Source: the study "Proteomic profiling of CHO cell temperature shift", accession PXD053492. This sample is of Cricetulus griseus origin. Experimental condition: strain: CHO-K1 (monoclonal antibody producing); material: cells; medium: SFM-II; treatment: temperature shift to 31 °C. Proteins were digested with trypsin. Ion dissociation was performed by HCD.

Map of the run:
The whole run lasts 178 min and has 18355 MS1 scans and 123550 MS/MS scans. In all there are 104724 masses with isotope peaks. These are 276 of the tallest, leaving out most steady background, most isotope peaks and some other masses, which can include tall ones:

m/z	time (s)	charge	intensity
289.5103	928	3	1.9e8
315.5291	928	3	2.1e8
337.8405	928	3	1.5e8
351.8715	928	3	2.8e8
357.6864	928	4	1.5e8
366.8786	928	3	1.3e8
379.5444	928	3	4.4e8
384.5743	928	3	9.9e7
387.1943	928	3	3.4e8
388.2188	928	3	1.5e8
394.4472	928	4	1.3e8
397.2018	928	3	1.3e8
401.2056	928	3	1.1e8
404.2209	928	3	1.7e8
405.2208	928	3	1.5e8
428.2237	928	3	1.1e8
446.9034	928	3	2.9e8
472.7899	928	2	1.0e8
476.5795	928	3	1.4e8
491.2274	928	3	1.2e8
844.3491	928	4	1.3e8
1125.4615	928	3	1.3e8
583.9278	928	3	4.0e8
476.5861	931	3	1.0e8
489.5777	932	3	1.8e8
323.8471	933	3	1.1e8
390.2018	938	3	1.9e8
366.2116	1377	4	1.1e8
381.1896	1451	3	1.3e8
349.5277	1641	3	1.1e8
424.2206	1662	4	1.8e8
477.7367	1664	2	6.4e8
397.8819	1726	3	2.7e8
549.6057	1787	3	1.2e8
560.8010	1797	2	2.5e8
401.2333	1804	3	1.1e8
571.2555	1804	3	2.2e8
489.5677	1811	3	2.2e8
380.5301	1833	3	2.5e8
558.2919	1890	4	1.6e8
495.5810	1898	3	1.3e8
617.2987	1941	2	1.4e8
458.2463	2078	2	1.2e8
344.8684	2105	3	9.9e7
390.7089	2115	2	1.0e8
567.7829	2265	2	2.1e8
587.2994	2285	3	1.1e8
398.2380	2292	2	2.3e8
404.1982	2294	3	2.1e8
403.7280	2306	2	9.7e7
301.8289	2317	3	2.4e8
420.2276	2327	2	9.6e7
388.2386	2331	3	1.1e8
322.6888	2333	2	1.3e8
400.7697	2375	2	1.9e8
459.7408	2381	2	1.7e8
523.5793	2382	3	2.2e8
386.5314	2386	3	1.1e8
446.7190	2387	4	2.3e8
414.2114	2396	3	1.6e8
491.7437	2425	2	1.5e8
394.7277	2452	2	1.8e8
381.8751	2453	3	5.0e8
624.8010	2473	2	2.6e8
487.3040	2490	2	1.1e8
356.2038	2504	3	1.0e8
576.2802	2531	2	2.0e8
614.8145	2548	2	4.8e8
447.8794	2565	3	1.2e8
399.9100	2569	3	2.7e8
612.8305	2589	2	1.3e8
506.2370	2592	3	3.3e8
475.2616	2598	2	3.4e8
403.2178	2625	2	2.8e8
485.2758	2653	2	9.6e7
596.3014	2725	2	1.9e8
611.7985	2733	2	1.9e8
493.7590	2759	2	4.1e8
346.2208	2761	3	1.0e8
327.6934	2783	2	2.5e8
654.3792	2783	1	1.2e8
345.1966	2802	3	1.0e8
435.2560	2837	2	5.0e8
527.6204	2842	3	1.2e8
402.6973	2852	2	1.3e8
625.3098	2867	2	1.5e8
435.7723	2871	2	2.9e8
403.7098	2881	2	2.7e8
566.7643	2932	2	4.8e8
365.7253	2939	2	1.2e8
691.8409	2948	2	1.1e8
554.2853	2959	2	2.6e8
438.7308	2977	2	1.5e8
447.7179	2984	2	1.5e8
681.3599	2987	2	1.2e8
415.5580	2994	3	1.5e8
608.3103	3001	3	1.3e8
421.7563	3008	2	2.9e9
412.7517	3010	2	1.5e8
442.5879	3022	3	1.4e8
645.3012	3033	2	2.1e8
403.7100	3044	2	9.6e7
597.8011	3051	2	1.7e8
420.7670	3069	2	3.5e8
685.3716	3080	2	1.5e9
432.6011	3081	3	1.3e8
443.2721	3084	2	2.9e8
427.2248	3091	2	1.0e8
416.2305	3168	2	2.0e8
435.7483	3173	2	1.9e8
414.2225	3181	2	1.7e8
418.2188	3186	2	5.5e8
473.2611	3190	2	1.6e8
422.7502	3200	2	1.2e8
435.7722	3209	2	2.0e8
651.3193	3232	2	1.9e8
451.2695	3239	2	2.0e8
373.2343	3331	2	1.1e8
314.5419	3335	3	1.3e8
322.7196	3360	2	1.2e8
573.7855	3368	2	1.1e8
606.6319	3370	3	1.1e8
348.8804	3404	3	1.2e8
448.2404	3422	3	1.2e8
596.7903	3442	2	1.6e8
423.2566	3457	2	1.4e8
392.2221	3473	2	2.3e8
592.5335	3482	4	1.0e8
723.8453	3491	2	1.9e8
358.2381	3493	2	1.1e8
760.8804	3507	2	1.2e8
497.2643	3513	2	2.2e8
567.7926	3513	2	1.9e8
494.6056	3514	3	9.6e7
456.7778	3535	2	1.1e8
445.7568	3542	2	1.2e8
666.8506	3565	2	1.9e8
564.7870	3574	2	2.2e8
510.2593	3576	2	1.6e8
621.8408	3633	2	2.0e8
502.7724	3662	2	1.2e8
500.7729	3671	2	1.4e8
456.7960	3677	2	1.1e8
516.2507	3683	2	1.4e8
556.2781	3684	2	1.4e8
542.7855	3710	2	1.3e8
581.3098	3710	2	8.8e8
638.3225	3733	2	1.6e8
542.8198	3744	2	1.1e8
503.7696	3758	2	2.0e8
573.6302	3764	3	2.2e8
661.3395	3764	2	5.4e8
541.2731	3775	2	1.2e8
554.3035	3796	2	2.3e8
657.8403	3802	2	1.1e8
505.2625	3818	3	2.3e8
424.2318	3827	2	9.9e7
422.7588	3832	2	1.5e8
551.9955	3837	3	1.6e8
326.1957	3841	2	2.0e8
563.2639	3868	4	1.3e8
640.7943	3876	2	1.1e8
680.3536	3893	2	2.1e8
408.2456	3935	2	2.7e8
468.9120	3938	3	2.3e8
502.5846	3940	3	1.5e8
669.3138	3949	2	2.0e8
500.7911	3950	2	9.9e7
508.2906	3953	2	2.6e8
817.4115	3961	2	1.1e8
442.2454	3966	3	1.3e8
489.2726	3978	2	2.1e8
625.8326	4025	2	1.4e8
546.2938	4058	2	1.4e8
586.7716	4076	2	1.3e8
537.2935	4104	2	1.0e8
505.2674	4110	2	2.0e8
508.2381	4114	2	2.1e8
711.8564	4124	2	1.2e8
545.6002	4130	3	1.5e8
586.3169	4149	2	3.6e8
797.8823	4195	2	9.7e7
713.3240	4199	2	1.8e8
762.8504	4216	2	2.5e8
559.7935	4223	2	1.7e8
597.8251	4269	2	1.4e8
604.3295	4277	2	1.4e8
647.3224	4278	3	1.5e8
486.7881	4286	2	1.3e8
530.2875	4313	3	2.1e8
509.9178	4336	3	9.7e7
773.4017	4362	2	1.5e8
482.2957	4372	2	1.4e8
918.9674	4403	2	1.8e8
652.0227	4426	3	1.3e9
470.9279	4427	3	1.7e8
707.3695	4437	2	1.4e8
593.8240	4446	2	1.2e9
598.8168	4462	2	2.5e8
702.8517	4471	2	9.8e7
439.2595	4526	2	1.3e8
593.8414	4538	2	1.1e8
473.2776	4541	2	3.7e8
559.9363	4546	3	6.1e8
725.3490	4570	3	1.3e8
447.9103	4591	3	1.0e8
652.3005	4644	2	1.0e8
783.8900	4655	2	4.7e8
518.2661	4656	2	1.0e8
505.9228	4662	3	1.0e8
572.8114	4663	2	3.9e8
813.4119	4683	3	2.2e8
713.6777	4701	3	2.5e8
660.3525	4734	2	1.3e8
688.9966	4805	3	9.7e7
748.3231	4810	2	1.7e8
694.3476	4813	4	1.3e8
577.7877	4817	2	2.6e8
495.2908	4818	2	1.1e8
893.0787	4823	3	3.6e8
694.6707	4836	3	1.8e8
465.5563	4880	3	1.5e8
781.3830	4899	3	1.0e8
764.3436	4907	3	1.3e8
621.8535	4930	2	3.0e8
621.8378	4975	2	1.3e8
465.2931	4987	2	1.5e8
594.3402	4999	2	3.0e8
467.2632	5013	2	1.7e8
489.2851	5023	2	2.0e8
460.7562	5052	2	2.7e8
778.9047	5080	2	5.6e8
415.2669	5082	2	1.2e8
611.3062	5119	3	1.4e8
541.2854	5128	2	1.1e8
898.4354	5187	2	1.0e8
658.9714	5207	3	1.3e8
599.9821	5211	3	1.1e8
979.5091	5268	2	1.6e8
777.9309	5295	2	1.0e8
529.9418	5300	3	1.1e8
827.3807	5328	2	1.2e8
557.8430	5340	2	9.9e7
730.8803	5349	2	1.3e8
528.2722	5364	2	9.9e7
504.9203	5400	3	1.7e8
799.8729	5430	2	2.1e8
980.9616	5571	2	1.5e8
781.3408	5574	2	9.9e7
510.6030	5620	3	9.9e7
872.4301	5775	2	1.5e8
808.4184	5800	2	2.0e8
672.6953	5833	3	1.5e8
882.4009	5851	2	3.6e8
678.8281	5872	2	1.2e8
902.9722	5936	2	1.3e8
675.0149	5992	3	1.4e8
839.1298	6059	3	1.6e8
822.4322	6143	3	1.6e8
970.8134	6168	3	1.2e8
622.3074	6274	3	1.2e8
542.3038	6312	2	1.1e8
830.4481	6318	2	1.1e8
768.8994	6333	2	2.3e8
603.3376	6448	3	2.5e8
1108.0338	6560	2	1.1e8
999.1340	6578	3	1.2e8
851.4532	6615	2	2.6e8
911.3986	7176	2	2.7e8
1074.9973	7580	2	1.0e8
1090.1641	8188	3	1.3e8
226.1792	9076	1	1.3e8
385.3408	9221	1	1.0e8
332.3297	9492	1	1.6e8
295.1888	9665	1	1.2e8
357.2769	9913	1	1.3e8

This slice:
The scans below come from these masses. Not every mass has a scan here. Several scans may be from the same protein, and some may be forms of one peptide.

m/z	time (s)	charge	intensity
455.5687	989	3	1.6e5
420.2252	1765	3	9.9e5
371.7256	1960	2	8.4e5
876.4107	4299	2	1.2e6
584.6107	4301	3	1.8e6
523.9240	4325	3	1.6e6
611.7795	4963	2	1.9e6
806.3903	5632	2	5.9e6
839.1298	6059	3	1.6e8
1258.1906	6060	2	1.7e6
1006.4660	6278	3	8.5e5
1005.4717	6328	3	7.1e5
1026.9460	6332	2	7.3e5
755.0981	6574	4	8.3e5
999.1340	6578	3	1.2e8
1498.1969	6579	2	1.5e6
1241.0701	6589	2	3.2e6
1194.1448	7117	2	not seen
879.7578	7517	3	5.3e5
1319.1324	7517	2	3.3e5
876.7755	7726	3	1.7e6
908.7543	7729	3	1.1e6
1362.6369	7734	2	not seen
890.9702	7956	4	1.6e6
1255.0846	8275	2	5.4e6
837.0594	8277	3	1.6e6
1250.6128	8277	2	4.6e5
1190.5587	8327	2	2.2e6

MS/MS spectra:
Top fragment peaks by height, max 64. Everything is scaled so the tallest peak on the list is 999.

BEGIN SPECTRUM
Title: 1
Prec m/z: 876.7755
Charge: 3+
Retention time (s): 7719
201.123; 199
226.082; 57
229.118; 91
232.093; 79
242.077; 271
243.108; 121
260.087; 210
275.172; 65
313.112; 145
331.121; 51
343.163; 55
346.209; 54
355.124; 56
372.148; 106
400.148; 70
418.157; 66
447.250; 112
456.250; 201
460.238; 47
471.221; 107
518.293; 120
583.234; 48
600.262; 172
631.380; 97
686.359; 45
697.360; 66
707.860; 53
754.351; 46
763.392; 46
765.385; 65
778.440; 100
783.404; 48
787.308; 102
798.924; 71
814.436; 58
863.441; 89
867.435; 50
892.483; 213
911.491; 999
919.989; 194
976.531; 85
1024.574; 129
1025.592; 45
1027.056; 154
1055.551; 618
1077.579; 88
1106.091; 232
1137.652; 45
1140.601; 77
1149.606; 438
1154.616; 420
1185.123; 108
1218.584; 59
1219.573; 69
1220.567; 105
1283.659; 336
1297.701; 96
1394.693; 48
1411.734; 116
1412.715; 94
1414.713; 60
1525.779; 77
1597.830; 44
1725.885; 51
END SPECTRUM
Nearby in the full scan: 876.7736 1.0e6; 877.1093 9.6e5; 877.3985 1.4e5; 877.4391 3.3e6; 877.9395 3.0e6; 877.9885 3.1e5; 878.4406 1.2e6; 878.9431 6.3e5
Peaks accounted for: [(460.238, "y4"), (814.436, "y7 +PTR"), (911.491, "y8 +P"), (456.250, "y8^2"), (1024.574, "y9 +L"), (1137.652, "y10 +I"), (1297.701, "y11 +C(+57.02)"), (1412.715, "y12 +D"), (1525.779, "y13 +L"), (763.392, "y13^2"), (798.924, "y14^2 +A"), (1725.885, "y15 +E"), (863.441, "y15^2"), (919.989, "y16^2 +L"), (976.531, "y17^2 +L"), (1027.056, "y18^2 +T"), (1077.579, "y19^2 +T"), (1106.091, "y20^2 +G"), (1149.606, "y21^2 +S"), (1185.123, "y22^2 +A"), (260.087, "b3 +DGS"), (331.121, "b4 +A"), (418.157, "b5 +S"), (447.250, "y8-H2O^2"), (1394.693, "y12-H2O"), (1140.601, "y21-H2O^2"), (242.077, "b3-H2O"), (313.112, "b4-H2O"), (400.148, "b5-H2O"), (232.093, "a3"), (201.123, "LD-CO internal"), (229.118, "LD internal")]
Ranked matches: {"DGSASGTTLLEALDC(+57.02)ILPPTRPTDK": 0.99}
Source protein: Elongation factor 1-alpha 1 (EEF1A1, P62629)

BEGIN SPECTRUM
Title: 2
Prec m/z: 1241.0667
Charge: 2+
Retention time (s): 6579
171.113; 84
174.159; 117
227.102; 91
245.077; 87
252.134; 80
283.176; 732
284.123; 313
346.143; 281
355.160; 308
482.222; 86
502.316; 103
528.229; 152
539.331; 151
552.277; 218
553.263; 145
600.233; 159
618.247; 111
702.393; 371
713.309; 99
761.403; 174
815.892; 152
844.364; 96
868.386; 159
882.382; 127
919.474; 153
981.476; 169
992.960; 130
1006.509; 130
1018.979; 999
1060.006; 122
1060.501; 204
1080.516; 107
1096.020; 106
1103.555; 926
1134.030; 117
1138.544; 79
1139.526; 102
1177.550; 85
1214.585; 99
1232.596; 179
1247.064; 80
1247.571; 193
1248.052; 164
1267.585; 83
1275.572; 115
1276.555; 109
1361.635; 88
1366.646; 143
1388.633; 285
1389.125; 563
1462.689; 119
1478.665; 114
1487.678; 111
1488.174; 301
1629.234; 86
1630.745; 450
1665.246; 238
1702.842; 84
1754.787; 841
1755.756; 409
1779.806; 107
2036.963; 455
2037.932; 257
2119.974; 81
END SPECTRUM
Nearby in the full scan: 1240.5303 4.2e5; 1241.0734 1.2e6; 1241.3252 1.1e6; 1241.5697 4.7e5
Peaks accounted for: [(539.331, "y5"), (702.393, "y6 +Y"), (1138.544, "y10"), (1267.585, "y11 +E"), (1366.646, "y12 +V"), (1754.787, "y15 +PMC(+57.02)"), (2036.963, "y18 +PGK"), (1018.979, "y18^2"), (1134.030, "y20^2 +MV"), (346.143, "b3 +VDM"), (1214.585, "b11"), (1779.806, "b16"), (1060.006, "y19-NH3^2"), (283.176, "PGK internal"), (1060.501, "y19-NH3^2 M+1")]
Ranked matches: {"VDMVPGKPMC(+57.02)VESFSDYPPLGR": 0.90}
Source protein: Elongation factor 1-alpha 1 (EEF1A1, P62629)

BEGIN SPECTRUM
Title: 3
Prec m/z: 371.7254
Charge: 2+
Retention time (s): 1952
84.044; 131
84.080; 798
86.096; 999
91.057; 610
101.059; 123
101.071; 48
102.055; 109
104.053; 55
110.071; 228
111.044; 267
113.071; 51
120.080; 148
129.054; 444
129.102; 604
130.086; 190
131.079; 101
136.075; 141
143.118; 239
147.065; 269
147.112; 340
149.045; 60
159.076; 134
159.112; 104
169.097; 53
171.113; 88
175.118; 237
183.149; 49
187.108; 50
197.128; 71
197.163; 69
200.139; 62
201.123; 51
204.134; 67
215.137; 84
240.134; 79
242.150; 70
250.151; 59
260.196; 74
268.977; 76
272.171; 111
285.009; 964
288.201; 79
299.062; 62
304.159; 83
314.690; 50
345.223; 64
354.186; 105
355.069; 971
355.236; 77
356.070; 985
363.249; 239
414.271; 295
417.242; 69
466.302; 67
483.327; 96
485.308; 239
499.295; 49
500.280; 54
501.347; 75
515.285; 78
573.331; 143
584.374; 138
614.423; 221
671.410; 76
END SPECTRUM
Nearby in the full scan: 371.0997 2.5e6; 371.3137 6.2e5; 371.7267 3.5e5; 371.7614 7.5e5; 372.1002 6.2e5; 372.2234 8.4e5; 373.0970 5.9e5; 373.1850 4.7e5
Peaks accounted for: [(147.112, "y1 +K"), (204.134, "y2 +G"), (414.271, "y4 +PL"), (485.308, "y5 +A"), (584.374, "y6 +V"), (671.410, "y7 +S"), (159.076, "b2 +AS"), (129.102, "y1-H2O"), (130.086, "y1-NH3"), (187.108, "y2-NH3"), (240.134, "b3-H2O"), (131.079, "a2"), (84.080, "imm. K-NH3"), (86.096, "imm. L/I")]
Ranked matches: {"ASVAPLGK": 0.99}
Source protein: 3-beta-hydroxysteroid-Delta(8), Delta(7)-isomerase (Ebp, G3HNE2)

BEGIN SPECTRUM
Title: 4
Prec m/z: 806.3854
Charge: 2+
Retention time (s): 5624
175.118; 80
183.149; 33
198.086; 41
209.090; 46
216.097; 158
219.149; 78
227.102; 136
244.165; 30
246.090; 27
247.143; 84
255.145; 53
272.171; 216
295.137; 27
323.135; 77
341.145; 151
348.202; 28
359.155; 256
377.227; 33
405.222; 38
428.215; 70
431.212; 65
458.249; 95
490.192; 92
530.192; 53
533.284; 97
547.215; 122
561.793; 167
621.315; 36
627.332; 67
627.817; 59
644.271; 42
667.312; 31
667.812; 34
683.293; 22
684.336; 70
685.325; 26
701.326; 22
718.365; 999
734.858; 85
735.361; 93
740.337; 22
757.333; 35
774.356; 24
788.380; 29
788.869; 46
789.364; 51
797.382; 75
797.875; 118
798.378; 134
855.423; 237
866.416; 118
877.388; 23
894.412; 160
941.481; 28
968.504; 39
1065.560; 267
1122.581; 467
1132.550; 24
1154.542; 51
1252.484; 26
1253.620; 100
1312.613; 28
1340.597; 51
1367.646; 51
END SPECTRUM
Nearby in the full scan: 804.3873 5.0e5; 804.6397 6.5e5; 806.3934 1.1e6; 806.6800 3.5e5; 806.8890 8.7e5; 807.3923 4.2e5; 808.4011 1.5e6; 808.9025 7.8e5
Peaks accounted for: [(175.118, "y1 +R"), (272.171, "y2 +P"), (458.249, "y3 +W"), (621.315, "y4 +Y"), (718.365, "y5 +P"), (855.423, "y6 +H"), (428.215, "y6^2"), (968.504, "y7 +L"), (1065.560, "y8 +P"), (533.284, "y8^2"), (1122.581, "y9 +G"), (561.793, "y9^2"), (1253.620, "y10 +M"), (684.336, "y11^2 +N"), (734.858, "y12^2 +T"), (359.155, "b3 +(+42.01)-TTN"), (490.192, "b4 +M"), (547.215, "b5 +G"), (644.271, "b6 +P"), (894.412, "b8 +LH"), (1340.597, "b11 +PYW"), (255.145, "y2-NH3"), (227.102, "b2-H2O"), (341.145, "b3-H2O"), (530.192, "b5-NH3"), (877.388, "b8-NH3"), (866.416, "a8"), (1312.613, "a11"), (797.382, "precursor-H2O^2"), (797.875, "precursor-NH3^2"), (198.086, "TN-H2O internal"), (216.097, "TN internal"), (246.090, "NM internal"), (348.202, "PLH internal"), (405.222, "GPLH internal"), (735.361, "y12^2 M+1"), (798.378, "precursor-NH3^2 M+1")]
Ranked matches: {"(+42.01)-TTNMGPLHPYWPR": 0.99}
Source protein: 3-beta-hydroxysteroid-Delta(8), Delta(7)-isomerase (Ebp, G3HNE2)

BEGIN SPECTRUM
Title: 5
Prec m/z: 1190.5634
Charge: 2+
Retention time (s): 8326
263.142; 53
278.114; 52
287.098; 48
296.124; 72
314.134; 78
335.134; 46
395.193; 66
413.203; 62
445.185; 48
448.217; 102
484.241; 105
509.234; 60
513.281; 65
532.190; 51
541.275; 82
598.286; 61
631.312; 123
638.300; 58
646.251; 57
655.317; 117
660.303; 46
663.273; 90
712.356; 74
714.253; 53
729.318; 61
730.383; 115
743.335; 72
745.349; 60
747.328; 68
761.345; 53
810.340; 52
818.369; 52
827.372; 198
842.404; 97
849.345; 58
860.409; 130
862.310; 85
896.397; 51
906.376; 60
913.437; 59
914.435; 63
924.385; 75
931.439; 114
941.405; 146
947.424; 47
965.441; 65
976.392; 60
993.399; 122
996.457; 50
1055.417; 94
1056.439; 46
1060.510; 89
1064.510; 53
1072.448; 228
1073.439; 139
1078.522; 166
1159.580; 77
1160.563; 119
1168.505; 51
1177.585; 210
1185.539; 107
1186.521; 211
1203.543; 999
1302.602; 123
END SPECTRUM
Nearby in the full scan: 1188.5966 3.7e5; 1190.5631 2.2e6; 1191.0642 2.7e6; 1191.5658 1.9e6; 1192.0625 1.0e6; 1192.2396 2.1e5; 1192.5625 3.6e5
Peaks accounted for: [(263.142, "y2 +ML"), (663.273, "y6"), (849.345, "y7 +W"), (906.376, "y8 +G"), (993.399, "y9 +S"), (1203.543, "y11 +PI"), (1302.602, "y12 +V"), (448.217, "b4"), (660.303, "b6 +PD"), (761.345, "b7 +T"), (860.409, "b8 +V"), (931.439, "b9 +A"), (1078.522, "b10 +F"), (1177.585, "b11 +V"), (646.251, "y6-NH3"), (976.392, "y9-NH3"), (1185.539, "y11-H2O"), (1186.521, "y11-NH3"), (743.335, "b7-H2O"), (842.404, "b8-H2O"), (913.437, "b9-H2O"), (914.435, "b9-NH3"), (1060.510, "b10-H2O"), (1159.580, "b11-H2O"), (1160.563, "b11-NH3"), (278.114, "YN internal"), (287.098, "NGD internal"), (296.124, "PDT-H2O internal"), (314.134, "PDT internal"), (335.134, "GYN internal"), (413.203, "PDTV internal"), (445.185, "SGWN internal"), (484.241, "PDTVA internal"), (541.275, "PISGW internal"), (655.317, "PISGWN internal")]
Ranked matches: {"IGYNPDTVAFVPISGWNGDNML": 0.99}
Source protein: Elongation factor 1-alpha 1 (EEF1A1, P62629)

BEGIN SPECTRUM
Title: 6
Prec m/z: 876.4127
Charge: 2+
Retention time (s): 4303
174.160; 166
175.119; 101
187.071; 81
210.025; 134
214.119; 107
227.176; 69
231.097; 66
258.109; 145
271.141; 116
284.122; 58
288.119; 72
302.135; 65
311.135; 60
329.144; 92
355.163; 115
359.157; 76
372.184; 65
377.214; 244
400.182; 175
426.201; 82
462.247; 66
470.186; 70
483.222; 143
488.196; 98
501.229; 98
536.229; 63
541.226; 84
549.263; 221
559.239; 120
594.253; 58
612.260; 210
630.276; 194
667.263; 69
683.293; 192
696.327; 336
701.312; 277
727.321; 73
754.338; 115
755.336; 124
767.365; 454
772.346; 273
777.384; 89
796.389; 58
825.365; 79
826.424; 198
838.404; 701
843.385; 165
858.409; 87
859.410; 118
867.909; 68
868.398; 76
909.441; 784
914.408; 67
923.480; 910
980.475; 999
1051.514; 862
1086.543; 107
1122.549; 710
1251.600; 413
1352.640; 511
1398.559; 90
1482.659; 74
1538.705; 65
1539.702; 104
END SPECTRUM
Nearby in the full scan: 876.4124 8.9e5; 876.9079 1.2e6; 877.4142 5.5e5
Peaks accounted for: [(175.119, "y1 +R"), (377.214, "y3 +TT"), (549.263, "y5 +GD"), (696.327, "y6 +F"), (767.365, "y7 +A"), (838.404, "y8 +A"), (909.441, "y9 +A"), (980.475, "y10 +A"), (1051.514, "y11 +A"), (1122.549, "y12 +A"), (1251.600, "y13 +E"), (1352.640, "y14 +T"), (1538.705, "y16 +GE"), (214.119, "b3 +AAA"), (271.141, "b4 +G"), (400.182, "b5 +E"), (501.229, "b6 +T"), (630.276, "b7 +E"), (701.312, "b8 +A"), (772.346, "b9 +A"), (843.385, "b10 +A"), (483.222, "b6-H2O"), (612.260, "b7-H2O"), (683.293, "b8-H2O"), (754.338, "b9-H2O"), (825.365, "b10-H2O"), (187.071, "GE internal"), (231.097, "ET internal"), (258.109, "AGE internal"), (284.122, "TEA-H2O internal"), (288.119, "GET internal"), (302.135, "TEA internal"), (329.144, "AAGE internal"), (359.157, "AGET internal"), (1539.702, "y16 M+1")]
Ranked matches: {"AAAGETEAAAAAAFGDTTR": 0.99}
Source protein: Protein FAM177A1 (A0A8C2QEK8)

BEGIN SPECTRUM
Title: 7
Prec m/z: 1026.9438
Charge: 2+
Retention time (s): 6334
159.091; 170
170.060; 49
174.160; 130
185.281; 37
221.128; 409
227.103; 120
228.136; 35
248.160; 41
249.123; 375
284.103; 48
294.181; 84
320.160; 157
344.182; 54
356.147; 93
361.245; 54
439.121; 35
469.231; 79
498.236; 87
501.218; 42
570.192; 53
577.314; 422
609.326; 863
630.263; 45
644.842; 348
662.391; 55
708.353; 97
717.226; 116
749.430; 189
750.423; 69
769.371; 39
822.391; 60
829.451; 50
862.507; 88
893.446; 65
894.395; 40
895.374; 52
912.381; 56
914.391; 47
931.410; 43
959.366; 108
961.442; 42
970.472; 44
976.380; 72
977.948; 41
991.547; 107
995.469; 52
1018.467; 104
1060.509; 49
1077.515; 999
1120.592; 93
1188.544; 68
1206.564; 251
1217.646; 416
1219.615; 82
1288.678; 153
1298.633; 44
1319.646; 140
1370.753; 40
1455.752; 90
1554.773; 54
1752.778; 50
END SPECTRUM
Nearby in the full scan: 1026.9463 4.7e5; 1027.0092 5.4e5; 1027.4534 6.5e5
Peaks accounted for: [(294.181, "y2 +FK"), (577.314, "y4 +PW"), (708.353, "y5 +M"), (822.391, "y6 +N"), (893.446, "y7 +A"), (1077.515, "y9 +PS"), (1206.564, "y10 +E"), (1319.646, "y11 +L"), (1752.778, "y15"), (976.380, "b8"), (1060.509, "y9-NH3"), (1188.544, "y10-H2O"), (284.103, "b2-NH3"), (570.192, "b5-NH3"), (717.226, "b6-NH3"), (912.381, "b8-CH4SO"), (959.366, "b8-NH3"), (159.091, "imm. W")]
Ranked matches: {"WNGDNM(+15.99)LEPSANMPWFK": 0.99}
Source protein: Elongation factor 1-alpha 1 (EEF1A1, P62629)

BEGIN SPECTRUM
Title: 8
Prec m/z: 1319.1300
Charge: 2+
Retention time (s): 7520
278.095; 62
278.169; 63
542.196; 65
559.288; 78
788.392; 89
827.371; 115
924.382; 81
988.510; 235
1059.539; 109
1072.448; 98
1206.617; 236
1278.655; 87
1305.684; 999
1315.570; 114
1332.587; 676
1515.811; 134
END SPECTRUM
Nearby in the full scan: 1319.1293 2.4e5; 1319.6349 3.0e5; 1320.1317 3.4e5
Peaks accounted for: [(1332.587, "y12"), (788.392, "b7"), (988.510, "b9 +TV"), (1059.539, "b10 +A"), (1206.617, "b11 +F"), (1305.684, "b12 +V"), (1515.811, "b14 +PI"), (1315.570, "y12-NH3"), (559.288, "b5-NH3")]
Ranked matches: {"KIGYNPDTVAFVPISGWNGDNMLE": 0.90}
Source protein: Elongation factor 1-alpha 1 (EEF1A1, P62629)

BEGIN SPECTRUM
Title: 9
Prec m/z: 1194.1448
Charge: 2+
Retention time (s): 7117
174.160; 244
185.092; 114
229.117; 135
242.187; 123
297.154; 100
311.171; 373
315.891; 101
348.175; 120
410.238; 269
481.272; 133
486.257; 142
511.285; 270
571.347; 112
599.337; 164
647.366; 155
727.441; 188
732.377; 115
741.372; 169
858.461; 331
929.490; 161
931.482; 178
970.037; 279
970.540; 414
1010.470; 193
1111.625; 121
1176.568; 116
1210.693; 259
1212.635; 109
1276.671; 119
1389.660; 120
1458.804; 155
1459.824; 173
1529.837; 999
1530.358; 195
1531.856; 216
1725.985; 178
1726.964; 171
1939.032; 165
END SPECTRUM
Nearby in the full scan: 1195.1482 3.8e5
Peaks accounted for: [(348.175, "y3 +TEV"), (858.461, "y8"), (929.490, "y9 +A"), (1276.671, "y12 +VTF"), (229.117, "b2 +VE"), (486.257, "b5 +TGV"), (599.337, "b6 +L"), (727.441, "b7 +K"), (1111.625, "b11"), (1210.693, "b12 +V"), (1458.804, "b14 +TF"), (1529.837, "b15 +A"), (1725.985, "b17 +PV"), (970.037, "b19^2 +NV"), (647.366, "b13-H2O^2"), (571.347, "a6"), (242.187, "LK internal"), (311.171, "PVN internal"), (410.238, "PVNV internal"), (511.285, "PVNVT internal"), (970.540, "b19^2 M+1")]
Ranked matches: {"VETGVLKPGMVVTFAPVNVTTEV": 0.99}
Source protein: Elongation factor 1-alpha 1 (EEF1A1, P62629)

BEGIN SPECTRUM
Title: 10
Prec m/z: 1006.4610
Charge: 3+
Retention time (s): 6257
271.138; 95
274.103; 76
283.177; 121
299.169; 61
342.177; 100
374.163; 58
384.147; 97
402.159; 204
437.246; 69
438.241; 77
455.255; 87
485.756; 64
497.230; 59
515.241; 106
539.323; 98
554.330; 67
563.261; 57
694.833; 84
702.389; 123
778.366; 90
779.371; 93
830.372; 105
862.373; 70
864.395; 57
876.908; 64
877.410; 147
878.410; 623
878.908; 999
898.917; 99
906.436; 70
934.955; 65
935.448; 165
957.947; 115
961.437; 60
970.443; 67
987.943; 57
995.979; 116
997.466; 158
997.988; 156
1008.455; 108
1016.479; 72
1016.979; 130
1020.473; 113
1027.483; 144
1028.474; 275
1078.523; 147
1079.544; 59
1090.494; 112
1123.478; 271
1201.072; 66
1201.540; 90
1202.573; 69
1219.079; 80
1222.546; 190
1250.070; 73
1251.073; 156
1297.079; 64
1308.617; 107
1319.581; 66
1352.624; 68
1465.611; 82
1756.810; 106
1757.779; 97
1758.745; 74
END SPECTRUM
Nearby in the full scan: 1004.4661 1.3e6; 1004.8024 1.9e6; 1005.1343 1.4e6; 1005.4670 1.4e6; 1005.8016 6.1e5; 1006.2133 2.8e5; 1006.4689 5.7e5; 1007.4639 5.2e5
Peaks accounted for: [(539.323, "y5"), (702.389, "y6 +Y"), (970.443, "y17^2"), (1201.540, "y21^2"), (1251.073, "y22^2 +V"), (402.159, "b5"), (515.241, "b6 +I"), (961.437, "y17-H2O^2"), (1219.079, "y22-CH4SO^2"), (384.147, "b5-H2O"), (497.230, "b6-H2O"), (374.163, "a5")]
Ranked matches: {"SGDAAIVDM(+15.99)LSGKPMC(+57.02)VESFSDYPPLGR isolated at M+2": 0.35, "SGDAAIVDMLSGKPM(+15.99)C(+57.02)VESFSDYPPLGR isolated at M+2": 0.20, "another sequence or form": 0.45}
The peaks do not settle the modification site.
Source protein: a variant or close relative of Elongation factor 1-alpha 1 (EEF1A1, P62629), if the peptide is right

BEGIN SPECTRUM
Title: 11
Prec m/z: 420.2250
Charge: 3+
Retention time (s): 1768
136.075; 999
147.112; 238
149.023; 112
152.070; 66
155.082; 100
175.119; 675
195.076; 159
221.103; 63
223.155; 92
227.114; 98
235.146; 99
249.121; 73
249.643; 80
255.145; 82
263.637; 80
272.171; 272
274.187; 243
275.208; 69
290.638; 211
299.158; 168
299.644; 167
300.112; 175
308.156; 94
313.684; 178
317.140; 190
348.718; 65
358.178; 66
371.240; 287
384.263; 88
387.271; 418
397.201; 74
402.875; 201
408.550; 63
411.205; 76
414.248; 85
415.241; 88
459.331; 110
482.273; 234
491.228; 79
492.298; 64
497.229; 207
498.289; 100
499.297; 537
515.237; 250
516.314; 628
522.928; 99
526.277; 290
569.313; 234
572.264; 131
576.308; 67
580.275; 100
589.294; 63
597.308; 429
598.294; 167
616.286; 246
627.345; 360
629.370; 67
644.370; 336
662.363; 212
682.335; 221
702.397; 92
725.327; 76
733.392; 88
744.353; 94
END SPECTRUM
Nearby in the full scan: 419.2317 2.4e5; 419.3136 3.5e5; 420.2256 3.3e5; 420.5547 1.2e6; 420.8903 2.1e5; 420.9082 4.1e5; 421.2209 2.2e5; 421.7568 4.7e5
Peaks accounted for: [(175.119, "y1 +R"), (272.171, "y2 +P"), (371.240, "y3 +V"), (499.297, "y4 +Q"), (662.363, "y5 +Y"), (733.392, "y6 +A"), (526.277, "b5"), (263.637, "b5^2"), (597.308, "b6 +A"), (299.158, "b6^2"), (255.145, "y2-NH3"), (482.273, "y4-NH3"), (227.114, "b2-NH3"), (580.275, "b6-NH3"), (569.313, "a6"), (136.075, "imm. Y")]
Ranked matches: {"SRPGQAYQVPR": 0.99}
Source protein: 28S rRNA (cytosine-C(5))-methyltransferase (Nsun5, A0A8C2LKC7)

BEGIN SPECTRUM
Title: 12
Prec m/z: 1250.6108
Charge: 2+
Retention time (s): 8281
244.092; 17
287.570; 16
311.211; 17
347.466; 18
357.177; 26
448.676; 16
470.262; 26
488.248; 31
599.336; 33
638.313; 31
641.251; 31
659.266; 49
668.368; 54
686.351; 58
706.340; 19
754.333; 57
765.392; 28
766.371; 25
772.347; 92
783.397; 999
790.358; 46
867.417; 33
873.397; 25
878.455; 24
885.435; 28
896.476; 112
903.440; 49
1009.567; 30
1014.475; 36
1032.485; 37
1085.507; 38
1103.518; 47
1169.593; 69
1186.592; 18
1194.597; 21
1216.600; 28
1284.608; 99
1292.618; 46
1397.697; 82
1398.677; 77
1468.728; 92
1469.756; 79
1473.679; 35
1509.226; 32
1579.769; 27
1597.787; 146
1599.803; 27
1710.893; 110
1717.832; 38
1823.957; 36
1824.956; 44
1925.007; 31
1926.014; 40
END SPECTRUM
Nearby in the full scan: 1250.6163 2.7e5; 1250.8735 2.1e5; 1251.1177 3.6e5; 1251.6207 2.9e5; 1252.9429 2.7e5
Against scan 1, this peptide measures about 128.10 Da lighter. Shifted by that mass: that scan's y7 to 686.351 (y6 here), y8 to 783.397 (y7 here), y9 to 896.476 (y8 here), y10 to 1009.567 (y9 here), y11 to 1169.593 (y10 here).
Peaks accounted for: [(488.248, "y4"), (686.351, "y6 +PT"), (783.397, "y7 +P"), (896.476, "y8 +L"), (1009.567, "y9 +I"), (1169.593, "y10 +C(+57.02)"), (1284.608, "y11 +D"), (1397.697, "y12 +L"), (1468.728, "y13 +A"), (1597.787, "y14 +E"), (1710.893, "y15 +L"), (1823.957, "y16 +L"), (1925.007, "y17 +T"), (790.358, "b9"), (903.440, "b10 +L"), (1032.485, "b11 +E"), (1103.518, "b12 +A"), (1216.600, "b13 +L"), (1717.832, "b17"), (765.392, "y7-H2O"), (766.371, "y7-NH3"), (1579.769, "y14-H2O"), (659.266, "b8-H2O"), (772.347, "b9-H2O"), (885.435, "b10-H2O"), (1014.475, "b11-H2O"), (1085.507, "b12-H2O"), (1824.956, "y16 M+1"), (1926.014, "y17 M+1")]
Ranked matches: {"DGSASGTTLLEALDC(+57.02)ILPPTRPTD": 0.98}
Source protein: Elongation factor 1-alpha 1 (EEF1A1, P62629)

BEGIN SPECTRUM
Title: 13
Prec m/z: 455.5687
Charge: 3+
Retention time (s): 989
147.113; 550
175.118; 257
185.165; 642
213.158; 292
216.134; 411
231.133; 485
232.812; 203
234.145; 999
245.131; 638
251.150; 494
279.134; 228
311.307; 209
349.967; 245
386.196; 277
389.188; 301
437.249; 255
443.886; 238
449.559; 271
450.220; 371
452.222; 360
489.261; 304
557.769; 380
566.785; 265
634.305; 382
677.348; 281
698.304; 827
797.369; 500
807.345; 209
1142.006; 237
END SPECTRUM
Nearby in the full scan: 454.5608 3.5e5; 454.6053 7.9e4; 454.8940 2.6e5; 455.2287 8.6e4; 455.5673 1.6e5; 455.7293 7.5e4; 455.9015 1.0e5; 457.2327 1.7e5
Peaks accounted for: [(147.113, "y1 +K"), (234.145, "y2 +S"), (677.348, "y6"), (557.769, "y10^2"), (251.150, "b2 +HL"), (489.261, "b4 +TH"), (245.131, "b4^2"), (452.222, "b8^2"), (216.134, "y2-H2O"), (386.196, "b7-H2O^2"), (449.559, "precursor-H2O^3")]
Ranked matches: {"HLTHAQTNLDSK": 0.99}
Source protein: 3-beta-hydroxysteroid-Delta(8), Delta(7)-isomerase (Ebp, G3HNE2)

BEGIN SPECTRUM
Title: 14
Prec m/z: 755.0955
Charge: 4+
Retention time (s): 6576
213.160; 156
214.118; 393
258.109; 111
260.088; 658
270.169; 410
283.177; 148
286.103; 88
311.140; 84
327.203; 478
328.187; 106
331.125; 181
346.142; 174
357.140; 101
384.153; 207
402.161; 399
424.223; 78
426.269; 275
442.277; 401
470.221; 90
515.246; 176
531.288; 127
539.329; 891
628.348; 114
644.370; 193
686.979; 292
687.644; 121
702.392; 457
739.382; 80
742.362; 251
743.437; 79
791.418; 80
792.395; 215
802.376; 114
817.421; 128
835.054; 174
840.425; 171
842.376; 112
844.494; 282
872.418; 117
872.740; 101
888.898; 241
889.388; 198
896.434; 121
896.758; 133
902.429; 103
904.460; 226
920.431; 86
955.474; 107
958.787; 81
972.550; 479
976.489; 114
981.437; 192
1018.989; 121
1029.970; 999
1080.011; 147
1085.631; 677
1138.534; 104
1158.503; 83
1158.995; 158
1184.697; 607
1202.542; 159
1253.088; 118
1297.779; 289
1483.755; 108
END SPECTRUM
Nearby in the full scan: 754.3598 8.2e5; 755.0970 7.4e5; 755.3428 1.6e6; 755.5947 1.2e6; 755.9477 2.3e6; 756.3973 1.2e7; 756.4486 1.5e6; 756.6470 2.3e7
Peaks accounted for: -
Ranked matches: unidentified

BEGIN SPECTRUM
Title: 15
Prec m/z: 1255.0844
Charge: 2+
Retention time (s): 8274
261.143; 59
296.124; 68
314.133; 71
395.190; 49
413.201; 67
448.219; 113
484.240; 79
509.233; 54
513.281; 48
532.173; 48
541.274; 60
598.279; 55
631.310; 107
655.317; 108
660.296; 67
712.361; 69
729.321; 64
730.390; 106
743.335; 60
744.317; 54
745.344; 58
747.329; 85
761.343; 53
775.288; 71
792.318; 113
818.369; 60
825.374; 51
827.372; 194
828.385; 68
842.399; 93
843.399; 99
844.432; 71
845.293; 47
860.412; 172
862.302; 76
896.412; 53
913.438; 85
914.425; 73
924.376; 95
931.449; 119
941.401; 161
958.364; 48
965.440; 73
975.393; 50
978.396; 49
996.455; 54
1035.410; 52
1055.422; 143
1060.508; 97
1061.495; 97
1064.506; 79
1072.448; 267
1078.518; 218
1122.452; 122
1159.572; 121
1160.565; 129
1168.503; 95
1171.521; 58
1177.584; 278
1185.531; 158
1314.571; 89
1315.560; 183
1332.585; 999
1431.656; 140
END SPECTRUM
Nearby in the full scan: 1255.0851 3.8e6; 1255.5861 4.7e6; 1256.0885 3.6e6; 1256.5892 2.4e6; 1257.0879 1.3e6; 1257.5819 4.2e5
Relative to scan 8, the neutral mass is about 128.09 Da lighter. Recurring here: scan 8's y12. Shifted by that mass: that scan's b7 to 660.296 (b6 here), b9 to 860.412 (b8 here), b10 to 931.449 (b9 here), b11 to 1078.518 (b10 here), b12 to 1177.584 (b11 here).
Peaks accounted for: [(261.143, "y2 +LE"), (792.318, "y7"), (978.396, "y8 +W"), (1035.410, "y9 +G"), (1122.452, "y10 +S"), (1332.585, "y12 +PI"), (1431.656, "y13 +V"), (448.219, "b4"), (660.296, "b6 +PD"), (761.343, "b7 +T"), (860.412, "b8 +V"), (931.449, "b9 +A"), (1078.518, "b10 +F"), (1177.584, "b11 +V"), (775.288, "y7-NH3"), (1314.571, "y12-H2O"), (1315.560, "y12-NH3"), (743.335, "b7-H2O"), (744.317, "b7-NH3"), (842.399, "b8-H2O"), (913.438, "b9-H2O"), (914.425, "b9-NH3"), (1060.508, "b10-H2O"), (1061.495, "b10-NH3"), (1159.572, "b11-H2O"), (1160.565, "b11-NH3"), (296.124, "PDT-H2O internal"), (314.133, "PDT internal"), (413.201, "PDTV internal"), (484.240, "PDTVA internal"), (541.274, "PISGW internal"), (631.310, "PDTVAF internal"), (655.317, "PISGWN internal"), (843.399, "b8-H2O M+1")]
Ranked matches: {"IGYNPDTVAFVPISGWNGDNMLE": 0.99}
Source protein: Elongation factor 1-alpha 1 (EEF1A1, P62629)

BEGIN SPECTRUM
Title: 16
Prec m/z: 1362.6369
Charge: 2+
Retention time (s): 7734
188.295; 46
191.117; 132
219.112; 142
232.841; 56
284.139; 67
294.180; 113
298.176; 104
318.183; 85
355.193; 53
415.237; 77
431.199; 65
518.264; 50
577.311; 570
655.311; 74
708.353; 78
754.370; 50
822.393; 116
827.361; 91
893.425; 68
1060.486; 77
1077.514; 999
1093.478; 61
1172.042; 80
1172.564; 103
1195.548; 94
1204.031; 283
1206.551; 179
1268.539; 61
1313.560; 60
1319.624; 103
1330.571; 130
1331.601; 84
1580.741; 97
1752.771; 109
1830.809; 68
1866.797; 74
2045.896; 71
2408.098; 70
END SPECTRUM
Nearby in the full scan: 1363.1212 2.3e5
Compared with scan 7, this peptide measures about 671.39 Da heavier. Shared peaks include scan 7's y4, y5, y6, y7, y9, y10, y11 and y15.
Peaks accounted for: [(294.180, "y2 +FK"), (577.311, "y4 +PW"), (708.353, "y5 +M"), (822.393, "y6 +N"), (893.425, "y7 +A"), (1077.514, "y9 +PS"), (1206.551, "y10 +E"), (1319.624, "y11 +L"), (1580.741, "y13 +NM(+15.99)"), (1752.771, "y15 +GD"), (1866.797, "y16 +N"), (1204.031, "y21^2"), (219.112, "b2 +AF"), (318.183, "b3 +V"), (415.237, "b4 +P"), (1060.486, "y9-NH3"), (2045.896, "y18-CH4SO"), (1172.042, "y21-CH4SO^2"), (1195.548, "y21-NH3^2"), (191.117, "a2"), (284.139, "PW internal"), (298.176, "PIS internal")]
Ranked matches: {"AFVPISGWNGDNM(+15.99)LEPSANMPWFK": 0.99}
Source protein: Elongation factor 1-alpha 1 (EEF1A1, P62629)

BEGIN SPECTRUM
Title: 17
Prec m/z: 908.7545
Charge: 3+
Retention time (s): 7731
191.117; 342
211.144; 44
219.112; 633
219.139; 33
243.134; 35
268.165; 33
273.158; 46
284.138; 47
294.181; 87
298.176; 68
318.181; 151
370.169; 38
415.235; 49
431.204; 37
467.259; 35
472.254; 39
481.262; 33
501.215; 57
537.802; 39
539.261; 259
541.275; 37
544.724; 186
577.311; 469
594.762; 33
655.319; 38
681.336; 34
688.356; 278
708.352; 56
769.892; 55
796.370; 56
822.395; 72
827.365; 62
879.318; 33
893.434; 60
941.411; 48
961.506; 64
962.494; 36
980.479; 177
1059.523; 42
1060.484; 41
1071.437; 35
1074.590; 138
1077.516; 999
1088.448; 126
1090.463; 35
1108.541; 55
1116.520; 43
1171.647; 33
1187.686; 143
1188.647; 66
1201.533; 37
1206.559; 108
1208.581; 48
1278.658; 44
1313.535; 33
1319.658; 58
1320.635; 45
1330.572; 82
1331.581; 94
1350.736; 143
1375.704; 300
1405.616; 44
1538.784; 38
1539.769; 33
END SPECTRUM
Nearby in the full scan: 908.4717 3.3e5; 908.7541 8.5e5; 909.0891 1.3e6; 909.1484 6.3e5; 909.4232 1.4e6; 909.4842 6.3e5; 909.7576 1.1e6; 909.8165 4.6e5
The same neutral mass as scan 16, in a different charge state and at about the same time. Shared peaks include that scan's b4, y2, y4, y5, y6, y7, y9 and y10.
Peaks accounted for: [(294.181, "y2 +FK"), (577.311, "y4 +PW"), (708.352, "y5 +M"), (822.395, "y6 +N"), (893.434, "y7 +A"), (1077.516, "y9 +PS"), (539.261, "y9^2"), (1206.559, "y10 +E"), (219.112, "b2 +AF"), (318.181, "b3 +V"), (415.235, "b4 +P"), (1405.616, "b13"), (1060.484, "y9-NH3"), (1090.463, "y19-NH3^2"), (191.117, "a2"), (211.144, "PI internal"), (243.134, "LE internal"), (284.138, "PW internal"), (298.176, "PIS internal"), (370.169, "PSAN internal"), (431.204, "PWF internal"), (501.215, "PSANM internal"), (541.275, "PISGW internal"), (655.319, "PISGWN internal")]
Ranked matches: {"AFVPISGWNGDNM(+15.99)LEPSANMPWFK": 0.95}
Source protein: Elongation factor 1-alpha 1 (EEF1A1, P62629)

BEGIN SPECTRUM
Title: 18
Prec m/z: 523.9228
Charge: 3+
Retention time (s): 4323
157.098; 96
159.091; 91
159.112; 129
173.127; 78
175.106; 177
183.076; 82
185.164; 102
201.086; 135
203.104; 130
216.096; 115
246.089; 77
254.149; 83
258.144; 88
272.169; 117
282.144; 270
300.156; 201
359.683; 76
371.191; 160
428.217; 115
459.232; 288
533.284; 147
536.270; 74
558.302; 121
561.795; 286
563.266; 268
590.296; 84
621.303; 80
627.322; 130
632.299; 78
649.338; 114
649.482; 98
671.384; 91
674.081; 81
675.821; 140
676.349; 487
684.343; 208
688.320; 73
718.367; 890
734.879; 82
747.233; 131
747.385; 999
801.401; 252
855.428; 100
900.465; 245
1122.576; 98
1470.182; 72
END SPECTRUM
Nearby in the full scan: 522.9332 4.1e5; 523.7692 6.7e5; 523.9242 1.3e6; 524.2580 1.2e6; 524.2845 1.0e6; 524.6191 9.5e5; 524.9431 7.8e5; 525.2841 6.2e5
Compared with scan 4, the neutral mass is about 42.01 Da lighter. Shared peaks include that scan's y4, y5, y6, y6^2, y8^2, y9, y9^2 and y11^2.
Peaks accounted for: [(272.169, "y2 +PR"), (621.303, "y4 +YW"), (718.367, "y5 +P"), (359.683, "y5^2"), (855.428, "y6 +H"), (428.217, "y6^2"), (533.284, "y8^2 +PL"), (1122.576, "y9 +G"), (561.795, "y9^2"), (627.322, "y10^2 +M"), (684.343, "y11^2 +N"), (203.104, "b2 +TT"), (675.821, "y11-NH3^2"), (175.106, "a2"), (159.091, "imm. W")]
Ranked matches: {"TTNMGPLHPYWPR": 0.99}
Source protein: 3-beta-hydroxysteroid-Delta(8), Delta(7)-isomerase (Ebp, G3HNE2)

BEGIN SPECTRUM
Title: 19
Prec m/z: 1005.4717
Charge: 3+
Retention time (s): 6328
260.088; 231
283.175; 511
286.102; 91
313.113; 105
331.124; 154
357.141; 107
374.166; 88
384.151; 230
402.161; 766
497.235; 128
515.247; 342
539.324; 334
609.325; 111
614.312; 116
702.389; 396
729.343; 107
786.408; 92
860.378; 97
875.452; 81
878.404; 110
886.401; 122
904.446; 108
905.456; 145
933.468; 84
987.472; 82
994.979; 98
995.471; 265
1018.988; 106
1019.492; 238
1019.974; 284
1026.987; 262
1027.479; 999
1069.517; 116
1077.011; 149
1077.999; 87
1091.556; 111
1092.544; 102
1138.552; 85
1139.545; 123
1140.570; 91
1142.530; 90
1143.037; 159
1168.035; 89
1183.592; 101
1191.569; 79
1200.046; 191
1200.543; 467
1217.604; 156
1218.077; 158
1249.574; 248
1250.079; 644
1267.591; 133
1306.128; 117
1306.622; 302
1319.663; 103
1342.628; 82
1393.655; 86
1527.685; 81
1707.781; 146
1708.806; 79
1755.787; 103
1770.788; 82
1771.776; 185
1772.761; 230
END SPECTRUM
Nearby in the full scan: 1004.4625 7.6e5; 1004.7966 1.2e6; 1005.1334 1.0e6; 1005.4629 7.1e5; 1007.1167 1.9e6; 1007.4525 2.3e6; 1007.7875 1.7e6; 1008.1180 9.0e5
Peaks accounted for: [(539.324, "y5"), (702.389, "y6 +Y"), (904.446, "y8 +SD"), (1138.552, "y10 +SF"), (1267.591, "y11 +E"), (260.088, "b3 +SGD"), (331.124, "b4 +A"), (402.161, "b5 +A"), (515.247, "b6 +I"), (614.312, "b7 +V"), (729.343, "b8 +D"), (860.378, "b9 +M"), (1249.574, "y11-H2O"), (1755.787, "y15-H2O"), (878.404, "y15-H2O^2"), (1019.492, "y18-H2O^2"), (1019.974, "y18-NH3^2"), (1069.517, "y19-NH3^2"), (313.113, "b4-H2O"), (384.151, "b5-H2O"), (497.235, "b6-H2O"), (374.166, "a5"), (283.175, "PGK internal")]
Ranked matches: {"SGDAAIVDMVPGKPM(+15.99)YVESFSDYPPLGR": 0.85, "another sequence or form": 0.15}
Source protein: a variant or close relative of Elongation factor 1-alpha 1 (EEF1A1, P62629)

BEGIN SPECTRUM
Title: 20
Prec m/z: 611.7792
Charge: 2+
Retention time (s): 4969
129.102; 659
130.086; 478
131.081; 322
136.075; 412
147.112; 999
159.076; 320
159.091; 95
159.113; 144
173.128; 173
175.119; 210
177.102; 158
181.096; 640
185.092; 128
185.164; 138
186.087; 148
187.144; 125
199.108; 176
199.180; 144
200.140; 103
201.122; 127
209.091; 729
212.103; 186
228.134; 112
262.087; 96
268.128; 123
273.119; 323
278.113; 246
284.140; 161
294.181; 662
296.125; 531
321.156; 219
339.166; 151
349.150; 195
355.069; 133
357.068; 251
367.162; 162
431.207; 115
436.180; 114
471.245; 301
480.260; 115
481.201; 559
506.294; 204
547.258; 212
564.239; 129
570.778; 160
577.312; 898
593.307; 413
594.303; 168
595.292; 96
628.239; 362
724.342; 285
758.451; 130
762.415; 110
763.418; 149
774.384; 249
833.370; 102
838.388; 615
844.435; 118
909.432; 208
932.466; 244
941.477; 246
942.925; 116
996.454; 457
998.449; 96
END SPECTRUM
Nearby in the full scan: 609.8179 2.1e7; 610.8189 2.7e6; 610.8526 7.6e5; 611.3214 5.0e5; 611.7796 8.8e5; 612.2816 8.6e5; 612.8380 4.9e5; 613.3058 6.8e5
Peaks accounted for: [(147.112, "y1 +K"), (294.181, "y2 +F"), (480.260, "y3 +W"), (577.312, "y4 +P"), (724.342, "y5 +M(+15.99)"), (838.388, "y6 +N"), (909.432, "y7 +A"), (996.454, "y8 +S"), (547.258, "y9^2 +P"), (129.102, "y1-H2O"), (130.086, "y1-NH3"), (932.466, "y8-CH4SO"), (209.091, "b2-H2O"), (296.125, "b3-H2O"), (367.162, "b4-H2O"), (481.201, "b5-H2O"), (628.239, "b6-H2O"), (199.108, "a2"), (131.081, "SA-CO internal"), (159.076, "SA internal"), (185.092, "PS internal"), (186.087, "AN internal"), (262.087, "NM(+15.99) internal"), (273.119, "SAN internal"), (284.140, "PW internal"), (431.207, "PWF internal"), (159.091, "imm. W")]
Ranked matches: {"EPSANM(+15.99)PWFK": 0.95}
Source protein: Elongation factor 1-alpha 1 (EEF1A1, P62629)

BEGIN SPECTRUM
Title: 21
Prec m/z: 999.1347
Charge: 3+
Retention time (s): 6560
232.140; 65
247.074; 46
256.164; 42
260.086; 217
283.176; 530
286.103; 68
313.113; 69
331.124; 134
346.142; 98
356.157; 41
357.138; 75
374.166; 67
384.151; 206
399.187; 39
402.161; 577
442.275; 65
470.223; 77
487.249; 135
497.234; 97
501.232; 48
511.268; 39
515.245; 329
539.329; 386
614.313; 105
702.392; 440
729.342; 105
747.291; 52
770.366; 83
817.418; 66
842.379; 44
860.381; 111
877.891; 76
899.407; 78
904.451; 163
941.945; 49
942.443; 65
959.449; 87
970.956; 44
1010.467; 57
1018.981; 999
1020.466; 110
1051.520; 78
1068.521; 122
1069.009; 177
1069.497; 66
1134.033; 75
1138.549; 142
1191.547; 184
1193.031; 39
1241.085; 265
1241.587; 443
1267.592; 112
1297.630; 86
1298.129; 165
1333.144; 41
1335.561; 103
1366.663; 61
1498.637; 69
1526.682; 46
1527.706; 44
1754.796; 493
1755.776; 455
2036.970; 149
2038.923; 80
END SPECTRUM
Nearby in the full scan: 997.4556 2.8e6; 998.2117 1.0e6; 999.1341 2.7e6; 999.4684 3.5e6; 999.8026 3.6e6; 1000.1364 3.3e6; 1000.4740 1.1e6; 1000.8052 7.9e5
Relative to scan 2, this peptide measures about 514.26 Da heavier. Recurring here: scan 2's y6, y10, y11, y12, y15, y18, y18^2 and y20^2.
Peaks accounted for: [(232.140, "y2 +GR"), (442.275, "y4 +PL"), (539.329, "y5 +P"), (702.392, "y6 +Y"), (817.418, "y7 +D"), (904.451, "y8 +S"), (1051.520, "y9 +F"), (1138.549, "y10 +S"), (1267.592, "y11 +E"), (1366.663, "y12 +V"), (1526.682, "y13 +C(+57.02)"), (1754.796, "y15 +PM"), (877.891, "y15^2"), (941.945, "y16^2 +K"), (2036.970, "y18 +PG"), (1018.981, "y18^2"), (1068.521, "y19^2 +V"), (1134.033, "y20^2 +M"), (1191.547, "y21^2 +D"), (1241.085, "y22^2 +V"), (1297.630, "y23^2 +I"), (1333.144, "y24^2 +A"), (260.086, "b3 +SGD"), (331.124, "b4 +A"), (402.161, "b5 +A"), (515.245, "b6 +I"), (614.313, "b7 +V"), (729.342, "b8 +D"), (860.381, "b9 +M"), (959.449, "b10 +V"), (1010.467, "y18-NH3^2"), (313.113, "b4-H2O"), (384.151, "b5-H2O"), (497.234, "b6-H2O"), (374.166, "a5"), (487.249, "a6"), (247.074, "DM internal"), (256.164, "AAI internal"), (283.176, "PGK internal"), (346.142, "VDM internal"), (511.268, "PGKPM internal"), (942.443, "y16^2 M+1"), (1241.587, "y22^2 M+1"), (1298.129, "y23^2 M+1")]
Ranked matches: {"SGDAAIVDMVPGKPMC(+57.02)VESFSDYPPLGR": 0.99}
Source protein: Elongation factor 1-alpha 1 (EEF1A1, P62629)

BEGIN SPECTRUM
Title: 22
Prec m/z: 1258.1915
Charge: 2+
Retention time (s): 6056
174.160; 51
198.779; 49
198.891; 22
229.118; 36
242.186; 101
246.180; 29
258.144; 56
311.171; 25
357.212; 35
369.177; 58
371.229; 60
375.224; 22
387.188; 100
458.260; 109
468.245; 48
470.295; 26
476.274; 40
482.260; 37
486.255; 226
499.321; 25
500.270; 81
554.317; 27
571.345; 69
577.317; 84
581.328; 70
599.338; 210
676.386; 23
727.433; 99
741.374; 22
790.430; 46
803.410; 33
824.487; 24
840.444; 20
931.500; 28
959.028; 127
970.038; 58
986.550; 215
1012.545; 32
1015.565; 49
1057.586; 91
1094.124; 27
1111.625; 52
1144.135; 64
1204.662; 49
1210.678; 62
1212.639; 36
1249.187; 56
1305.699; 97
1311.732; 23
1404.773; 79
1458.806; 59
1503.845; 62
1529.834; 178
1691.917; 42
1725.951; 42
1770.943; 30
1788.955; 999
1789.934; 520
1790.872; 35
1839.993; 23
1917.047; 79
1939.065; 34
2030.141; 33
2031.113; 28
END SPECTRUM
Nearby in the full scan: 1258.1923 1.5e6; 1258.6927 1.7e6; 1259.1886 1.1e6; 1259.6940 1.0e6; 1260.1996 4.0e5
Compared with scan 9, this peptide measures about 128.09 Da heavier. Recurring here: that scan's b6, b7, b11, b12, b14, b15, b17 and b19^2. Moved by the same mass: scan 9's y3 to 476.274 (y4 here), y8 to 986.550 (y9 here), y9 to 1057.586 (y10 here), y12 to 1404.773 (y13 here).
Peaks accounted for: [(246.180, "y2 +VK"), (375.224, "y3 +E"), (476.274, "y4 +T"), (577.317, "y5 +T"), (676.386, "y6 +V"), (790.430, "y7 +N"), (986.550, "y9 +PV"), (1057.586, "y10 +A"), (1204.662, "y11 +F"), (1305.699, "y12 +T"), (1404.773, "y13 +V"), (1503.845, "y14 +V"), (1691.917, "y16 +GM"), (1788.955, "y17 +P"), (1917.047, "y18 +K"), (959.028, "y18^2"), (2030.141, "y19 +L"), (1015.565, "y19^2"), (1144.135, "y22^2 +TGV"), (229.118, "b2 +VE"), (387.188, "b4 +TG"), (486.255, "b5 +V"), (599.338, "b6 +L"), (727.433, "b7 +K"), (824.487, "b8 +P"), (1012.545, "b10 +GM"), (1111.625, "b11 +V"), (1210.678, "b12 +V"), (1311.732, "b13 +T"), (1458.806, "b14 +F"), (1529.834, "b15 +A"), (1725.951, "b17 +PV"), (1839.993, "b18 +N"), (1939.065, "b19 +V"), (970.038, "b19^2"), (357.212, "y3-H2O"), (458.260, "y4-H2O"), (1770.943, "y17-H2O"), (369.177, "b4-H2O"), (468.245, "b5-H2O"), (581.328, "b6-H2O"), (571.345, "a6"), (1249.187, "precursor-H2O^2"), (242.186, "LK internal"), (258.144, "TGV internal"), (311.171, "PVN internal"), (371.229, "TGVL internal")]
Ranked matches: {"VETGVLKPGMVVTFAPVNVTTEVK": 0.99}
Source protein: Elongation factor 1-alpha 1 (EEF1A1, P62629)

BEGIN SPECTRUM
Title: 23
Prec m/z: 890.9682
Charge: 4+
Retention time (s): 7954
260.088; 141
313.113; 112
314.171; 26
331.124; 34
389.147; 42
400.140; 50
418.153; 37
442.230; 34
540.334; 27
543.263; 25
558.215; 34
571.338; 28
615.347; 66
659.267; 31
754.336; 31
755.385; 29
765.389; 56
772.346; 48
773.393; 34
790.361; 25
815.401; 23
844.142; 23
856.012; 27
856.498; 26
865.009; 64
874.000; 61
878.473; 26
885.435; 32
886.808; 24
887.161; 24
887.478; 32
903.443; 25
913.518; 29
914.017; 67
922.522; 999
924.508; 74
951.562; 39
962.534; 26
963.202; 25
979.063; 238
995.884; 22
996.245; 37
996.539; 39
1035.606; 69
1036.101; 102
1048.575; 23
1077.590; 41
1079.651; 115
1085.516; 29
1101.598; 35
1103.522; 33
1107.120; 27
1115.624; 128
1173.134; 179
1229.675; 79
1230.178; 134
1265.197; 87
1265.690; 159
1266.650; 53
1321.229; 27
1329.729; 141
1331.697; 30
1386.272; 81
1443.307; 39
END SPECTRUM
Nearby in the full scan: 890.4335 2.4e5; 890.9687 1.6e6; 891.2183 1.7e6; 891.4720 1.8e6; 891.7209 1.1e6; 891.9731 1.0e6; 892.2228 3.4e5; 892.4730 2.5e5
Compared with scan 1, the neutral mass is about 932.54 Da heavier. Shared peaks include that scan's b3, b4 and b5. Shifted by that mass, divided by the ion's charge: that scan's y8^2 to 922.522 (y16^2 here), y13^2 to 1229.675 (y21^2 here), y14^2 to 1265.197 (y22^2 here), y15^2 to 1329.729 (y23^2 here), y16^2 to 1386.272 (y24^2 here).
Peaks accounted for: [(951.562, "y8"), (1079.651, "y9 +K"), (540.334, "y9^2"), (874.000, "y15^2"), (922.522, "y16^2 +P"), (615.347, "y16^3"), (979.063, "y17^2 +L"), (1035.606, "y18^2 +I"), (1115.624, "y19^2 +C(+57.02)"), (1173.134, "y20^2 +D"), (1229.675, "y21^2 +L"), (1265.197, "y22^2 +A"), (1329.729, "y23^2 +E"), (886.808, "y23^3"), (1386.272, "y24^2 +L"), (924.508, "y24^3"), (995.884, "y26^3 +TL"), (1048.575, "y28^3 +GT"), (1077.590, "y29^3 +S"), (260.088, "b3 +DGS"), (331.124, "b4 +A"), (418.153, "b5 +S"), (790.361, "b9"), (903.443, "b10 +L"), (1103.522, "b12 +EA"), (913.518, "y16-H2O^2"), (914.017, "y16-NH3^2"), (1107.120, "y19-NH3^2"), (313.113, "b4-H2O"), (400.140, "b5-H2O"), (558.215, "b7-H2O"), (659.267, "b8-H2O"), (772.346, "b9-H2O"), (885.435, "b10-H2O"), (1085.516, "b12-H2O"), (314.171, "LEA internal"), (389.147, "LDC(+57.02) internal"), (442.230, "PTDK internal"), (1036.101, "y18^2 M+1"), (1230.178, "y21^2 M+1"), (1265.690, "y22^2 M+1")]
Ranked matches: {"DGSASGTTLLEALDC(+57.02)ILPPTRPTDKPLRLPLQD": 0.99}
Source protein: Elongation factor 1-alpha 1 (EEF1A1, P62629)

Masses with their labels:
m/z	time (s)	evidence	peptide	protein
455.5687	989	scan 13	HLTHAQTNLDSK	Ebp
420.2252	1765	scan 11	SRPGQAYQVPR	Nsun5
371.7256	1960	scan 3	ASVAPLGK	Ebp
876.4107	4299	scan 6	AAAGETEAAAAAAFGDTTR	Protein FAM177A1 (A0A8C2QEK8)
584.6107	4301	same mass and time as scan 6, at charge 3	AAAGETEAAAAAAFGDTTR	Protein FAM177A1 (A0A8C2QEK8)
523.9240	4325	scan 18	TTNMGPLHPYWPR	Ebp
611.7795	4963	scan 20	EPSANM(+15.99)PWFK	EEF1A1
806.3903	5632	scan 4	(+42.01)-TTNMGPLHPYWPR	Ebp
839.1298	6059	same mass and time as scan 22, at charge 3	VETGVLKPGMVVTFAPVNVTTEVK	EEF1A1
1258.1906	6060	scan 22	VETGVLKPGMVVTFAPVNVTTEVK	EEF1A1
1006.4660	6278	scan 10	SGDAAIVDM(+15.99)LSGKPMC(+57.02)VESFSDYPPLGR isolated at M+2 (only a guess)	a variant or close relative of EEF1A1, if the peptide is right
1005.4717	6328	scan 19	SGDAAIVDMVPGKPM(+15.99)YVESFSDYPPLGR	a variant or close relative of EEF1A1
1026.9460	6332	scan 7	WNGDNM(+15.99)LEPSANMPWFK	EEF1A1
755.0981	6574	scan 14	not assigned	-
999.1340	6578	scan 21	SGDAAIVDMVPGKPMC(+57.02)VESFSDYPPLGR	EEF1A1
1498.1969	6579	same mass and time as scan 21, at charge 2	SGDAAIVDMVPGKPMC(+57.02)VESFSDYPPLGR	EEF1A1
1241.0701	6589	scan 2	VDMVPGKPMC(+57.02)VESFSDYPPLGR	EEF1A1
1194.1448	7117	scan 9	VETGVLKPGMVVTFAPVNVTTEV	EEF1A1
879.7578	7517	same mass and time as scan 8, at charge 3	KIGYNPDTVAFVPISGWNGDNMLE	EEF1A1
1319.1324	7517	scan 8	KIGYNPDTVAFVPISGWNGDNMLE	EEF1A1
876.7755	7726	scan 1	DGSASGTTLLEALDC(+57.02)ILPPTRPTDK	EEF1A1
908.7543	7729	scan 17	AFVPISGWNGDNM(+15.99)LEPSANMPWFK	EEF1A1
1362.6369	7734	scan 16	AFVPISGWNGDNM(+15.99)LEPSANMPWFK	EEF1A1
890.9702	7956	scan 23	DGSASGTTLLEALDC(+57.02)ILPPTRPTDKPLRLPLQD	EEF1A1
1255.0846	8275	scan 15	IGYNPDTVAFVPISGWNGDNMLE	EEF1A1
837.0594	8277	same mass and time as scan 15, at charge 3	IGYNPDTVAFVPISGWNGDNMLE	EEF1A1
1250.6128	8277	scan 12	DGSASGTTLLEALDC(+57.02)ILPPTRPTD	EEF1A1
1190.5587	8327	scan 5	IGYNPDTVAFVPISGWNGDNML	EEF1A1

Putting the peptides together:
- Scans 1, 2, 5, 7, 8, 9, 12, 15, 16, 17, 19, 20, 21, 22 and 23: 14 peptides of Elongation factor 1-alpha 1 (EEF1A1, P62629) or of its close relatives. Scan 10 may belong here too.
- Scans 3, 4, 13 and 18: 3 peptides of 3-beta-hydroxysteroid-Delta(8), Delta(7)-isomerase (Ebp, G3HNE2). These scans cover residues 2-14, 53-60 and 210-221 of its 230 residues.